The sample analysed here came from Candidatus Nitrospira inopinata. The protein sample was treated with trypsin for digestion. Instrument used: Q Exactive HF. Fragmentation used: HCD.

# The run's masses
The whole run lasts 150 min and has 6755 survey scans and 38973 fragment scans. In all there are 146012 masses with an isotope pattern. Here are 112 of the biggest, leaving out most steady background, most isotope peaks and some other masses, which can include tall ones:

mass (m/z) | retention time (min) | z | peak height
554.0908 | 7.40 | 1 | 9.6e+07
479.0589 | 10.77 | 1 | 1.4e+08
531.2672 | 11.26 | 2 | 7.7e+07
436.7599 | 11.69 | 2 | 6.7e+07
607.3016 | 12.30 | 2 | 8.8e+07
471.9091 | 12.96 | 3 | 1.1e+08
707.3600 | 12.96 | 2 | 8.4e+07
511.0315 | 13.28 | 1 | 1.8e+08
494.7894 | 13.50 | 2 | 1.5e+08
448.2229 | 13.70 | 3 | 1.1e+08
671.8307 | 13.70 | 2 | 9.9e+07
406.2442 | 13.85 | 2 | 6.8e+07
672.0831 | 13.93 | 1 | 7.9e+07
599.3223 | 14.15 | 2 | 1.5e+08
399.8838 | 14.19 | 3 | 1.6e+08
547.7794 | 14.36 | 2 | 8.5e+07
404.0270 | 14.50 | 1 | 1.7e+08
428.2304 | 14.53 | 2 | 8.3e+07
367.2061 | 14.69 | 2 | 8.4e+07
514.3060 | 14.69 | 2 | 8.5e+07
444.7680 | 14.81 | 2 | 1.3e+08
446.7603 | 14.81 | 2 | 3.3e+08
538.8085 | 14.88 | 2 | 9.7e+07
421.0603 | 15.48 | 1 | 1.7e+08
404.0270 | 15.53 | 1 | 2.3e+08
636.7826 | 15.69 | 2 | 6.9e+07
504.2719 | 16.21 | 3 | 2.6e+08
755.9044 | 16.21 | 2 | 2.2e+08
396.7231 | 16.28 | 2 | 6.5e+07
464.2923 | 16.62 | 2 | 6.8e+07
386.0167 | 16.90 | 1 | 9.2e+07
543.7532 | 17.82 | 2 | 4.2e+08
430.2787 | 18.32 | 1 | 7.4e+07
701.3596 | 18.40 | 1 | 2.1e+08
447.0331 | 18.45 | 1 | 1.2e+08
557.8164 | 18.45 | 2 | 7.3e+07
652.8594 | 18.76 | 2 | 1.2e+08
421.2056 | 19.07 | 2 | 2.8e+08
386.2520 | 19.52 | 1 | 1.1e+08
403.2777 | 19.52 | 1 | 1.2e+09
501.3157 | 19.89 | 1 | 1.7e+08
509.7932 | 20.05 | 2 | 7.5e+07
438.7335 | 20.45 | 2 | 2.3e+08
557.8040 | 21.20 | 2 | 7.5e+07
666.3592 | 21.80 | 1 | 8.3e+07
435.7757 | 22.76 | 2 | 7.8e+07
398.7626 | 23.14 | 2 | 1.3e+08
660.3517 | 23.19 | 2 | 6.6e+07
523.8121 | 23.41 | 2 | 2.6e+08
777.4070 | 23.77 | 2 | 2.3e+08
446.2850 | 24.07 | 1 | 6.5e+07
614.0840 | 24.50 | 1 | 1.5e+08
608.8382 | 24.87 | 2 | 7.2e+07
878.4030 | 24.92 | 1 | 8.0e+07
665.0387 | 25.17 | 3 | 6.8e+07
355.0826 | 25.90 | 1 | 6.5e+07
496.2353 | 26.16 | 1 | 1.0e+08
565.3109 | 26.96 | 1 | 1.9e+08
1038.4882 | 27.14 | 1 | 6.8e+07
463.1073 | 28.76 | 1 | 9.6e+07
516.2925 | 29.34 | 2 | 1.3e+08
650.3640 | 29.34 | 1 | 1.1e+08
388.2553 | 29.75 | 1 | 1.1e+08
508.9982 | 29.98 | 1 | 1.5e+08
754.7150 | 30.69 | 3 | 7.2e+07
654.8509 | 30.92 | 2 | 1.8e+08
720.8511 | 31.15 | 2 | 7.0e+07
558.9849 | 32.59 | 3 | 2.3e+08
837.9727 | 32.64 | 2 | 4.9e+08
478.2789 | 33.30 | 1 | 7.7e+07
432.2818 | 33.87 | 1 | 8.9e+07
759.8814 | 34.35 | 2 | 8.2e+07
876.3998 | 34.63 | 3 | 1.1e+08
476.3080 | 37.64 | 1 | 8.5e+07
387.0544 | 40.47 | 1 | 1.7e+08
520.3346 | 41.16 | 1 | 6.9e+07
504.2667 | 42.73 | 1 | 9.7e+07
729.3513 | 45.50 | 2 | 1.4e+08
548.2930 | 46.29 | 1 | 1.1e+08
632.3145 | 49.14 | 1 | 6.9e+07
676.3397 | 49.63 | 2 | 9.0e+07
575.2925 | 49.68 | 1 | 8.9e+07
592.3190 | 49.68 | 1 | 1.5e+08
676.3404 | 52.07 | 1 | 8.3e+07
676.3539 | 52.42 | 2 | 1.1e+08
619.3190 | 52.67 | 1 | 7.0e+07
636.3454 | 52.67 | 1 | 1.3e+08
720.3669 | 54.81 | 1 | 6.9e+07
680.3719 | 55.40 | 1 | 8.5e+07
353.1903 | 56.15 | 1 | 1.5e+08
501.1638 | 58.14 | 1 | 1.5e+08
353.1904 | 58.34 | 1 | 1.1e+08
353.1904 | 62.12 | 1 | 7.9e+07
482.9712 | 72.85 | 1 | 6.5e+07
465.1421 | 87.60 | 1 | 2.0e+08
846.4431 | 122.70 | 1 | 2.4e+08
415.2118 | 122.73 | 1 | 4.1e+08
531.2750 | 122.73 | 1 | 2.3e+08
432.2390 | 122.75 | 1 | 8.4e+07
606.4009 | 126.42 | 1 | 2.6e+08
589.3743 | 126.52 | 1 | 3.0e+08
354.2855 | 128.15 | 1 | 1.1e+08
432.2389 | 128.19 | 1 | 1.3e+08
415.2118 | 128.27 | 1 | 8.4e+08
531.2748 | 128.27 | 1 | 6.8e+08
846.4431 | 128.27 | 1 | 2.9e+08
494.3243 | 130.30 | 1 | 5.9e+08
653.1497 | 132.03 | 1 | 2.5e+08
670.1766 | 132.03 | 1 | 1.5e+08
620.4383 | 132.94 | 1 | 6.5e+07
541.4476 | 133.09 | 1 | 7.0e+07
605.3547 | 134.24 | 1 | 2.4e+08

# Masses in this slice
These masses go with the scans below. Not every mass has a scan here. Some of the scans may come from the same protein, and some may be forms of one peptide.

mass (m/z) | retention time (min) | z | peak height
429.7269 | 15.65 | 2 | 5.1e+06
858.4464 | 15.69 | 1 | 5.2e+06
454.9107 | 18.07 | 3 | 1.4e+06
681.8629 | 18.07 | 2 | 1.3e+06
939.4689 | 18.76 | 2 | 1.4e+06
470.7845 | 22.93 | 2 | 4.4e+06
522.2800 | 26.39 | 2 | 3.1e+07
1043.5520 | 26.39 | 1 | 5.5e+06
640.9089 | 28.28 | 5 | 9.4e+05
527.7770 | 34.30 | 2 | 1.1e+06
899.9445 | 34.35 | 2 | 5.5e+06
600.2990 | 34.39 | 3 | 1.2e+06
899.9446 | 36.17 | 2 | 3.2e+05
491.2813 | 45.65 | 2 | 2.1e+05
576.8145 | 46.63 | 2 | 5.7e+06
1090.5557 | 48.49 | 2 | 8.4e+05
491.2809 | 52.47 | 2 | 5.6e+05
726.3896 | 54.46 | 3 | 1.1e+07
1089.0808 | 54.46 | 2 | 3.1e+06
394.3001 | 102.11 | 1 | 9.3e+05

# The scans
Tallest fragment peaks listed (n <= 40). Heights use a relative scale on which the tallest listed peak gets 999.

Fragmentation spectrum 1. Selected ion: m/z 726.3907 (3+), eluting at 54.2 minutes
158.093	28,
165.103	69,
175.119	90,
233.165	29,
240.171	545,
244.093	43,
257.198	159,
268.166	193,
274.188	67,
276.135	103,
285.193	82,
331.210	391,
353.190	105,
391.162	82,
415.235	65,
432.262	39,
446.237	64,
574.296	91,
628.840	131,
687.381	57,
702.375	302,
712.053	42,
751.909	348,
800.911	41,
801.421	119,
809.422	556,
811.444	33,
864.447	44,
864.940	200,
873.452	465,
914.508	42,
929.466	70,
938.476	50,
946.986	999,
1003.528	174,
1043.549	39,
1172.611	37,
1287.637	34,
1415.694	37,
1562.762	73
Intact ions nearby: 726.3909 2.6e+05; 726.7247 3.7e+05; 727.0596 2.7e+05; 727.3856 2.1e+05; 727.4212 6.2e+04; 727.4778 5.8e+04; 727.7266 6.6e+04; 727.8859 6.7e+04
Peak identities: y1 (175.119), y3 (331.210), y4 (446.237), y5 (574.296), y6 (687.381), y7 (801.421), y8 (914.508), y9 (1043.549), y11(2+) (628.840), y12(2+) (702.375), y13(2+) (751.909), y14(2+) (809.422), y15(2+) (873.452), y16(2+) (946.986), y17(2+) (1003.528), b2 (285.193), b3 (432.262), y1-NH3 (158.093), y14-NH3(2+) (800.911), y15-H2O(2+) (864.447), y15-NH3(2+) (864.940), y16-NH3(2+) (938.476), b2-NH3 (268.166), b3-NH3 (415.235), a2 (257.198), int. QD (244.093), int. FQ (276.135), int. FQD (391.162)
ID: K(+43.01)LFQDVFGREINIQDVGR, 70%; else (+43.01)-KLFQDVFGREINIQDVGR, 20%
The fragments leave the site open.
Source protein: Methylamine utilization protein MauG (ccpA, A0A0S4KVN1, Candidatus Nitrospira)

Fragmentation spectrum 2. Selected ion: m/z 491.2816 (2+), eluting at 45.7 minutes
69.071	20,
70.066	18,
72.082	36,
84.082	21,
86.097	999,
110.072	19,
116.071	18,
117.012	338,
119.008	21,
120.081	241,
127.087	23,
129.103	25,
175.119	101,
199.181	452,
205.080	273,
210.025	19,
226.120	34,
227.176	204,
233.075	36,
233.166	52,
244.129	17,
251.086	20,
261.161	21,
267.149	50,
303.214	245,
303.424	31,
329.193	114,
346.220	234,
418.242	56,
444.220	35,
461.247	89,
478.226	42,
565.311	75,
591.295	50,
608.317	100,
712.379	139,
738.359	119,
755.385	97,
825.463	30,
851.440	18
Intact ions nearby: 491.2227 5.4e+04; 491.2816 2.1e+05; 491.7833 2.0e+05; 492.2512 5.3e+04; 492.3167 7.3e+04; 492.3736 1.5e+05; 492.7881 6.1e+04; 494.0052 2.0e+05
Peak identities: y1 (175.119), y2 (346.220), y3 (461.247), y4 (608.317), y5 (755.385), b2 (227.176), y2-NH3 (329.193), y3-NH3 (444.220), y4-NH3 (591.295), y5-NH3 (738.359), y6-NH3 (851.440), a2 (199.181), int. LF-CO (233.166), int. LF (261.161), immonium L/I (86.097), immonium F (120.081)
ID: ILFFDK(+43.01)R, 90%
Source protein: Methylamine utilization protein MauG (ccpA, A0A0S4KVN1, Candidatus Nitrospira)

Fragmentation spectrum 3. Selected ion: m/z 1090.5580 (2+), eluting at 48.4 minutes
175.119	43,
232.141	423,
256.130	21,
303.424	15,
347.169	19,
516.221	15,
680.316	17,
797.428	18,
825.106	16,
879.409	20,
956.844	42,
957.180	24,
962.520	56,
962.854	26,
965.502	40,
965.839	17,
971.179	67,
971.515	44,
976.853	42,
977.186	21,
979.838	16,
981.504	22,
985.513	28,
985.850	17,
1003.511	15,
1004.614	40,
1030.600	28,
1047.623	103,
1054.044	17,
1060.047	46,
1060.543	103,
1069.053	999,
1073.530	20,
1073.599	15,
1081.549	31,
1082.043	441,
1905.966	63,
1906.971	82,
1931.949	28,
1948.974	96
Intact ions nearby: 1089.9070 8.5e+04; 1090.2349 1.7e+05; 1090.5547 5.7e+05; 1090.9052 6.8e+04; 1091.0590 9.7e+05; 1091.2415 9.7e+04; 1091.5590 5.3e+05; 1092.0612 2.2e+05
Peak identities: y1 (175.119), y2 (232.141), y3 (347.169), y5 (680.316), y7 (879.409), b3 (256.130), b8 (797.428), b17 (1948.974), y4-NH3 (516.221), y16-H2O (1906.971), b17-NH3 (1931.949), precursor-H2O(2+) (1081.549), precursor-NH3(2+) (1082.043)
ID: SAPASINRVFSK(+43.01)AQFWDGR, 40%; else none of these, 60%
Source protein: Methylamine utilization protein MauG (ccpA, A0A0S4KVN1, Candidatus Nitrospira), if the peptide is right

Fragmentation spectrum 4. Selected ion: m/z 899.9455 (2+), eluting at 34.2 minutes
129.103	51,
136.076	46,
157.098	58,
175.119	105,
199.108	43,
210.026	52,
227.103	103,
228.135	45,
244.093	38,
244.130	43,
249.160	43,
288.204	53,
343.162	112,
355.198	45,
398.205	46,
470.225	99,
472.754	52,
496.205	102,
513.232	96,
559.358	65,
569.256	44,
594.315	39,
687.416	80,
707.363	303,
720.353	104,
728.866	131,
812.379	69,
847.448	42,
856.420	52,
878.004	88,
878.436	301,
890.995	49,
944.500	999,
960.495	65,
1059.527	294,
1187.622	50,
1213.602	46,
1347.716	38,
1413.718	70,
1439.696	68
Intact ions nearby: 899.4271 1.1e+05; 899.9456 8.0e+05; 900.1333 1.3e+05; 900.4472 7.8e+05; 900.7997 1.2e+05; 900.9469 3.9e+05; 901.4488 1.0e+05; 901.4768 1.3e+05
Peak identities: y1 (175.119), y2 (288.204), y5 (559.358), y7 (687.416), y8 (847.448), y9 (944.500), y9(2+) (472.754), y10 (1059.527), y13(2+) (728.866), b2 (157.098), b3 (228.135), b4 (343.162), b6 (569.256), y11-NH3 (1213.602), y13-NH3 (1439.696), y13-NH3(2+) (720.353), a2 (129.103), int. PE-CO (199.108), int. PE (227.103), int. GAD (244.093), int. PEK(+43.01) (398.205), int. DPEK(+43.01) (513.232)
ID: VGADPEK(+43.01)DPC(+57.02)GASAILR, 85%; else none of these, 15%
Source protein: Uncharacterized protein (NITINOP_0477, A0A0S4KQ22, Candidatus Nitrospira)

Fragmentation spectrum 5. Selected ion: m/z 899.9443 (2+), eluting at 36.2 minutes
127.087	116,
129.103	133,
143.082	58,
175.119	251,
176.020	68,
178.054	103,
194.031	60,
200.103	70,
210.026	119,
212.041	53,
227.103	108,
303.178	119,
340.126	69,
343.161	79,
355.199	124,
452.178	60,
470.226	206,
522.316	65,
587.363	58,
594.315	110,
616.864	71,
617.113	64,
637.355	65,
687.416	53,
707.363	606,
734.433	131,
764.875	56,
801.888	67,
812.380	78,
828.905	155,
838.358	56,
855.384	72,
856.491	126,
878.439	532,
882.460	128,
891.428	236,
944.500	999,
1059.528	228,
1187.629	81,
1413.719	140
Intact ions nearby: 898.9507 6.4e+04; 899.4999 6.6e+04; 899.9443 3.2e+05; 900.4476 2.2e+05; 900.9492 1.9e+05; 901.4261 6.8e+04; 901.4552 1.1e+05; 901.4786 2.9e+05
The same precursor as scan 4, but 2 min later. A modification may sit on another residue here, which would move the fragments between the two sites. Shared peaks include scan 4's y1, y7, y9 and y10.
Peak identities: y1 (175.119), y7 (687.416), y9 (944.500), y10 (1059.528), y11 (1187.629), y11(2+) (594.315), y13 (1413.719), y13(2+) (707.363), y14(2+) (764.875), y16(2+) (828.905), b1 (143.082), b2 (200.103), b8 (855.384), b8-NH3 (838.358), precursor-NH3(2+) (891.428), int. PE (227.103), int. PEK (355.199), int. DPEK (470.226)
ID: (+43.01)-VGADPEKDPC(+57.02)GASAILR, 80%; else none of these, 20%
Source protein: Uncharacterized protein (NITINOP_0477, A0A0S4KQ22, Candidatus Nitrospira), if the peptide is right

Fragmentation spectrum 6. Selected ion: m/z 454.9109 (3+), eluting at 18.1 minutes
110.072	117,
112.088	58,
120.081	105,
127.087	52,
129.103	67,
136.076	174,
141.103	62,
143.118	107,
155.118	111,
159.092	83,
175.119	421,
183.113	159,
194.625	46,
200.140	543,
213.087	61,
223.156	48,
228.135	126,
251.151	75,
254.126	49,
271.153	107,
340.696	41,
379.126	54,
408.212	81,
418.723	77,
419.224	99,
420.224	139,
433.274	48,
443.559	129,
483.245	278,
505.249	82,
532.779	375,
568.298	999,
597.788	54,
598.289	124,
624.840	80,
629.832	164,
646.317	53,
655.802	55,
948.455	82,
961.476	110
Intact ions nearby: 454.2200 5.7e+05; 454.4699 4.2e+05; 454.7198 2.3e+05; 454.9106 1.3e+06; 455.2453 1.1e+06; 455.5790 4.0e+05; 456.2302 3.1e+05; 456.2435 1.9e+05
Peak identities: y1 (175.119), y5 (646.317), y7(2+) (483.245), y8(2+) (532.779), y9(2+) (568.298), y10(2+) (624.840), b2 (228.135), y7-NH3 (948.455), a2 (200.140), immonium R-NH3 (112.088), immonium Y (136.076)
ID: NLAVYREQVDR, 99%
Source protein: Putative Manganese transport system, periplasmic binding component (NITINOP_1190, A0A0S4KQ90, Candidatus Nitrospira)

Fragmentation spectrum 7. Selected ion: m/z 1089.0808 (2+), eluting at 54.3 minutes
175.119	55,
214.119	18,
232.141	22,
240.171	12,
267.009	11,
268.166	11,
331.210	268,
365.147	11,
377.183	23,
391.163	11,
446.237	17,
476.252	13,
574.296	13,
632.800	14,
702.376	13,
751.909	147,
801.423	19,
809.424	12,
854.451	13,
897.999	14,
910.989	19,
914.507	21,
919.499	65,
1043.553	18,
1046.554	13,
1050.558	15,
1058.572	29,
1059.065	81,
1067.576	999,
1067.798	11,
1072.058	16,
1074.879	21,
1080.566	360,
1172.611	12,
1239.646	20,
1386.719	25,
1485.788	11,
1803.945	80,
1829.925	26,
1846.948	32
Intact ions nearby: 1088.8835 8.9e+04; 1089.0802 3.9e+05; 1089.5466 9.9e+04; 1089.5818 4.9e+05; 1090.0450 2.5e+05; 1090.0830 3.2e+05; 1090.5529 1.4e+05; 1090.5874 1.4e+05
Peak identities: y1 (175.119), y2 (232.141), y3 (331.210), y4 (446.237), y5 (574.296), y7 (801.423), y8 (914.507), y9 (1043.553), y12(2+) (702.376), y13(2+) (751.909), y14(2+) (809.424), b15 (1846.948), y11-NH3 (1239.646), y12-NH3 (1386.719), y13-NH3 (1485.788), b2-NH3 (268.166), b15-NH3 (1829.925), precursor-NH3(2+) (1080.566), int. FQD (391.163)
ID: (+43.01)-KLFQDVFGREINIQDVGR, 70%; else K(+43.01)LFQDVFGREINIQDVGR, 15%; else none of these, 15%
The fragments leave the site open.
Source protein: Methylamine utilization protein MauG (ccpA, A0A0S4KVN1, Candidatus Nitrospira)

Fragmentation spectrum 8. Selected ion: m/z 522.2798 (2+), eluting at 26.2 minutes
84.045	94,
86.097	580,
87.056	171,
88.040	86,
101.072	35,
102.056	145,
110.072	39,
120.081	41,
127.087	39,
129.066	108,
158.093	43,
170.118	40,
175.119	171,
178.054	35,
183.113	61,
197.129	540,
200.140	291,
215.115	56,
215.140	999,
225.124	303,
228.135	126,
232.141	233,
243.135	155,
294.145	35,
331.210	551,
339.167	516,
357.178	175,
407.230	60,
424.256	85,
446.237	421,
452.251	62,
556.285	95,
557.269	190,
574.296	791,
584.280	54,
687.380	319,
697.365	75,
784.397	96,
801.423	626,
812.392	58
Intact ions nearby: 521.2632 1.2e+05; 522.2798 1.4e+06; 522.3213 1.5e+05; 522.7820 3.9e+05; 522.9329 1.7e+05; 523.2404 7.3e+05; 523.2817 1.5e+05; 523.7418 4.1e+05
Peak identities: y1 (175.119), y2 (232.141), y3 (331.210), y4 (446.237), y5 (574.296), y6 (687.380), y7 (801.423), b2 (243.135), b3 (357.178), y1-NH3 (158.093), y2-NH3 (215.115), y5-H2O (556.285), y5-NH3 (557.269), y7-NH3 (784.397), b2-H2O (225.124), b3-H2O (339.167), b4-H2O (452.251), a1 (102.056), a2 (215.140), int. IN-CO (200.140), int. IN (228.135), immonium E-H2O (84.045), immonium L/I (86.097), immonium N (87.056), immonium D (88.040), immonium Q (101.072)
ID: EINIQDVGR, 99%
Source protein: Methylamine utilization protein MauG (ccpA, A0A0S4KVN1, Candidatus Nitrospira)

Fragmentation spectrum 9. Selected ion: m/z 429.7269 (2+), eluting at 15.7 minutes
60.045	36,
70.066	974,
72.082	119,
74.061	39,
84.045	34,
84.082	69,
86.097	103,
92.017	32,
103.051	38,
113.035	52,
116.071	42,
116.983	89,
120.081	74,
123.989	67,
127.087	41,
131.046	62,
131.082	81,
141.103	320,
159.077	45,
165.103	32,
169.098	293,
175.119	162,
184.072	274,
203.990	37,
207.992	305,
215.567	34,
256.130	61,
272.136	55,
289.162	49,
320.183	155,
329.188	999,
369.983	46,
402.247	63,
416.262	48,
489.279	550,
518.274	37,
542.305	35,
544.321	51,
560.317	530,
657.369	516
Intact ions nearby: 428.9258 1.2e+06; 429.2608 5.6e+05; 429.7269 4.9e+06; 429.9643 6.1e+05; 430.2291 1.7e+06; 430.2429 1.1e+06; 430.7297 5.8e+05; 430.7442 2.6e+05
Peak identities: y1 (175.119), y2 (289.162), y3 (402.247), y4 (489.279), y5 (560.317), y6 (657.369), y6(2+) (329.188), b1 (131.046), y2-NH3 (272.136), y5-H2O (542.305), y6-H2O(2+) (320.183), b2-H2O (184.072), a1 (103.051), int. AS-CO (131.082), int. AP-CO (141.103), int. AS (159.077), int. AP (169.098), int. PAS (256.130), immonium S (60.045), immonium P (70.066), immonium L/I (86.097)
ID: (+43.01)-SAPASINR, 90%
Source protein: Methylamine utilization protein MauG (ccpA, A0A0S4KVN1, Candidatus Nitrospira)

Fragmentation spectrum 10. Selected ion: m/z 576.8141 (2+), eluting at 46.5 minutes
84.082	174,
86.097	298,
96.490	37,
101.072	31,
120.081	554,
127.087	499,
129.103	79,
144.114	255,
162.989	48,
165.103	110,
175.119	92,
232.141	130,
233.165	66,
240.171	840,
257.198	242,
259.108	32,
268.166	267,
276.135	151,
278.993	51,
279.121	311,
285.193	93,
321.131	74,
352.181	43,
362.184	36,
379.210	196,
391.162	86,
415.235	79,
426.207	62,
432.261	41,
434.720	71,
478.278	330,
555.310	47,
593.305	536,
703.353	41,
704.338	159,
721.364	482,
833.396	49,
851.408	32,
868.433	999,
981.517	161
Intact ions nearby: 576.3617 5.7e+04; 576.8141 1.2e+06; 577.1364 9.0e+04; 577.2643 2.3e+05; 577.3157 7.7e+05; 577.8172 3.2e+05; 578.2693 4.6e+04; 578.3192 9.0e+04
Peak identities: y1 (175.119), y2 (232.141), y3 (379.210), y4 (478.278), y5 (593.305), y6 (721.364), y7 (868.433), y7(2+) (434.720), y8 (981.517), b2 (285.193), b3 (432.261), y3-NH3 (362.184), y6-H2O (703.353), y6-NH3 (704.338), y6-H2O(2+) (352.181), y7-NH3 (851.408), y7-NH3(2+) (426.207), b2-NH3 (268.166), b3-NH3 (415.235), a1 (144.114), a2 (257.198), int. FQ (276.135), int. FQD (391.162), immonium L/I (86.097), immonium Q (101.072), immonium F (120.081)
ID: K(+43.01)LFQDVFGR, 80%; else (+43.01)-KLFQDVFGR, 10%
The fragments leave the site open.
Source protein: Methylamine utilization protein MauG (ccpA, A0A0S4KVN1, Candidatus Nitrospira)

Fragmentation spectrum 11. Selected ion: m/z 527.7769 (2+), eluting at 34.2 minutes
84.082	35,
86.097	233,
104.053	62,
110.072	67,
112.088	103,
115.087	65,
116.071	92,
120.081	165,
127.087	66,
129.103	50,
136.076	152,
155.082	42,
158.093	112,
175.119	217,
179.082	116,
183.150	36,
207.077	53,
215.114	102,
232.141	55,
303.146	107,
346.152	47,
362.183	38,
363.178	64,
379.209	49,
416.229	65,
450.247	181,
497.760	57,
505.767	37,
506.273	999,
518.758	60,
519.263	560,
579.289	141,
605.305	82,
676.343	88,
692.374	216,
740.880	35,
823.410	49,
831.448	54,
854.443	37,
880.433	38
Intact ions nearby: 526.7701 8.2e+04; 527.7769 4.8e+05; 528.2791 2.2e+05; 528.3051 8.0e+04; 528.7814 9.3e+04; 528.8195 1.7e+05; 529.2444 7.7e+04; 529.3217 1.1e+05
Peak identities: y1 (175.119), y2 (232.141), y3 (379.209), y4 (450.247), y5 (579.289), y6 (692.374), b1 (207.077), b2 (363.178), b4 (605.305), b5 (676.343), b6 (823.410), b7 (880.433), y1-NH3 (158.093), y2-NH3 (215.114), y3-NH3 (362.183), y7-NH3 (831.448), y7-NH3(2+) (416.229), b2-NH3 (346.152), a1 (179.082), precursor-NH3(2+) (519.263), immonium L/I (86.097), immonium R-NH3 (112.088), immonium F (120.081), immonium Y (136.076)
ID: (+43.01)-YRLEAFGR, 90%
Source protein: Uncharacterized protein (NITINOP_0477, A0A0S4KQ22, Candidatus Nitrospira)

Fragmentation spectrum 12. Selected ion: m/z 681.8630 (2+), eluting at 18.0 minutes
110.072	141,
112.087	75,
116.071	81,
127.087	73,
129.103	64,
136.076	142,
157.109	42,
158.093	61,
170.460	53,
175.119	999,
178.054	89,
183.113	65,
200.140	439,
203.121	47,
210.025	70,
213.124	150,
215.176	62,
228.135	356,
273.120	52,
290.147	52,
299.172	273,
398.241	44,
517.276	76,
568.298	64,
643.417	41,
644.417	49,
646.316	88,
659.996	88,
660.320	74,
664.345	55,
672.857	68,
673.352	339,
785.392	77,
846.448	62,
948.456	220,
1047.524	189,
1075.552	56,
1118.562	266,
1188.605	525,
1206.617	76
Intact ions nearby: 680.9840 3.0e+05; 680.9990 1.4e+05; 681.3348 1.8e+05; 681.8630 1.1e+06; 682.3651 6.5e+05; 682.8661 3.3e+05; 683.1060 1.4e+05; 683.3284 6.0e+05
Same neutral mass as scan 6, in a different charge state and at about the same time. The peaks in common include scan 6's b2, y1, y5 and y9(2+).
Peak identities: y1 (175.119), y2 (290.147), y4 (517.276), y5 (646.316), y9(2+) (568.298), b2 (228.135), b3 (299.172), b4 (398.241), b7 (846.448), b10 (1188.605), y1-H2O (157.109), y1-NH3 (158.093), y2-NH3 (273.120), y6-NH3 (785.392), y7-NH3 (948.456), y8-NH3 (1047.524), y9-NH3 (1118.562), a2 (200.140), precursor-H2O(2+) (672.857), precursor-NH3(2+) (673.352), immonium R-NH3 (112.087), immonium Y (136.076)
ID: NLAVYREQVDR, 99%
Source protein: Putative Manganese transport system, periplasmic binding component (NITINOP_1190, A0A0S4KQ90, Candidatus Nitrospira)

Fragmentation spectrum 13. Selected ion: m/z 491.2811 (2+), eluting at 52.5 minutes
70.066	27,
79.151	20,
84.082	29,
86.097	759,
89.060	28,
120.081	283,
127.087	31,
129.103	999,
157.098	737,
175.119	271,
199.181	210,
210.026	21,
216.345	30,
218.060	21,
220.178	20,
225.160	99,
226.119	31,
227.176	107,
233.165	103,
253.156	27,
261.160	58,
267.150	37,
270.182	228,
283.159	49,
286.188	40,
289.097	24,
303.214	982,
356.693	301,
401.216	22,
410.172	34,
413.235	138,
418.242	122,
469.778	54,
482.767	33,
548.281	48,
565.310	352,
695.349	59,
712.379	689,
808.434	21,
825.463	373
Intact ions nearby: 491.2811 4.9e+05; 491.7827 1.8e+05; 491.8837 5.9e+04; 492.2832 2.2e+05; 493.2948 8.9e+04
Peak identities: y1 (175.119), y2 (303.214), y3 (418.242), y4 (565.310), y4(2+) (283.159), y5 (712.379), y5(2+) (356.693), y6 (825.463), y6(2+) (413.235), b1 (157.098), b2 (270.182), y2-NH3 (286.188), y3-NH3 (401.216), y4-NH3 (548.281), y5-NH3 (695.349), y6-NH3 (808.434), a1 (129.103), precursor-NH3(2+) (482.767), int. LF-CO (233.165), int. LF (261.160), int. FFD (410.172), immonium K-NH3 (84.082), immonium L/I (86.097), immonium F (120.081)
ID: (+43.01)-ILFFDKR, 85%; else none of these, 15%
Source protein: Methylamine utilization protein MauG (ccpA, A0A0S4KVN1, Candidatus Nitrospira)

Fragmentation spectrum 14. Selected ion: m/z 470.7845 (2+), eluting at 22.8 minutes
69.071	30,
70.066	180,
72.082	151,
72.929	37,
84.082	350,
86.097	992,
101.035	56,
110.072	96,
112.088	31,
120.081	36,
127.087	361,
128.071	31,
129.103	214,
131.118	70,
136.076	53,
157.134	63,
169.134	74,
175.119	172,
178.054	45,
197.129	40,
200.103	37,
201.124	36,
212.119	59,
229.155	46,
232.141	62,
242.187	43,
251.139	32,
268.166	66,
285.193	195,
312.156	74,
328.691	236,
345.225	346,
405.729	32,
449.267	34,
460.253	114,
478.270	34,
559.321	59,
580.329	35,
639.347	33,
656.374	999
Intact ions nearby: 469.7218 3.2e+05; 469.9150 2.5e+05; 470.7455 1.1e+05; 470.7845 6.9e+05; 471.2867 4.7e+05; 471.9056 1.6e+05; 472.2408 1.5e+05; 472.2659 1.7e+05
Peak identities: y1 (175.119), y2 (232.141), y3 (345.225), y4 (460.253), y5 (559.321), y6 (656.374), y6(2+) (328.691), b2 (285.193), y6-NH3 (639.347), y7-NH3(2+) (405.729), b2-NH3 (268.166), int. PV-CO (169.134), int. PV (197.129), int. PVD (312.156), immonium P (70.066), immonium V (72.082), immonium L/I (86.097), immonium R-NH3 (112.088)
ID: IK(+43.01)PVDIGR, 75%; else (+43.01)-IKPVDIGR, 10%
The fragments leave the site open.
Source protein: Uncharacterized protein (NITINOP_0477, A0A0S4KQ22, Candidatus Nitrospira)

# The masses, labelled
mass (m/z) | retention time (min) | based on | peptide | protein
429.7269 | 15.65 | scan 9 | (+43.01)-SAPASINR | ccpA
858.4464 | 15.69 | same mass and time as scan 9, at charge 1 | (+43.01)-SAPASINR | ccpA
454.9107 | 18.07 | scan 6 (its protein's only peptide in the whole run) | NLAVYREQVDR | Putative Manganese transport system, periplasmic binding component (A0A0S4KQ90) (rests on one peptide)
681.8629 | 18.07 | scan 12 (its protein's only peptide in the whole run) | NLAVYREQVDR | Putative Manganese transport system, periplasmic binding component (A0A0S4KQ90) (rests on one peptide)
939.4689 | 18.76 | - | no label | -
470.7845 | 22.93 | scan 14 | IK(+43.01)PVDIGR (site uncertain) | Uncharacterized protein (A0A0S4KQ22)
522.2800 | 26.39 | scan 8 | EINIQDVGR | ccpA
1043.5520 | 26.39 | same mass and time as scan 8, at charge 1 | EINIQDVGR | ccpA
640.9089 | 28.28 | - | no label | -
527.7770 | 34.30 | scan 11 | (+43.01)-YRLEAFGR | Uncharacterized protein (A0A0S4KQ22)
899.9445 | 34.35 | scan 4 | VGADPEK(+43.01)DPC(+57.02)GASAILR | Uncharacterized protein (A0A0S4KQ22)
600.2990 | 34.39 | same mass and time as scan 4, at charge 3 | VGADPEK(+43.01)DPC(+57.02)GASAILR | Uncharacterized protein (A0A0S4KQ22)
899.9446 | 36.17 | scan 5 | (+43.01)-VGADPEKDPC(+57.02)GASAILR (uncertain) | Uncharacterized protein (A0A0S4KQ22), if the peptide is right
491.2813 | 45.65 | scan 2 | ILFFDK(+43.01)R | ccpA
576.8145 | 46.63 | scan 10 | K(+43.01)LFQDVFGR (site uncertain) | ccpA
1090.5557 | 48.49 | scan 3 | SAPASINRVFSK(+43.01)AQFWDGR (only a guess) | ccpA, if the peptide is right
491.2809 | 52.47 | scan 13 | (+43.01)-ILFFDKR | ccpA
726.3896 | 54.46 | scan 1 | K(+43.01)LFQDVFGREINIQDVGR (site uncertain) | ccpA
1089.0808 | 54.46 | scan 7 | (+43.01)-KLFQDVFGREINIQDVGR (site uncertain) | ccpA
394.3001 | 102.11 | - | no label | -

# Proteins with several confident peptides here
- Scans 1, 2, 7, 8, 9, 10 and 13: 5 peptides of Methylamine utilization protein MauG (ccpA, A0A0S4KVN1, Candidatus Nitrospira). These scans cover residues 97-103, 140-147 and 196-213 of its 381 residues. Scan 3 may belong here too.
- Scans 4, 11 and 14: 3 peptides of Uncharacterized protein (NITINOP_0477, A0A0S4KQ22, Candidatus Nitrospira). These scans cover residues 71-87, 91-98 and 155-162 of its 218 residues. Scan 5 may belong here too.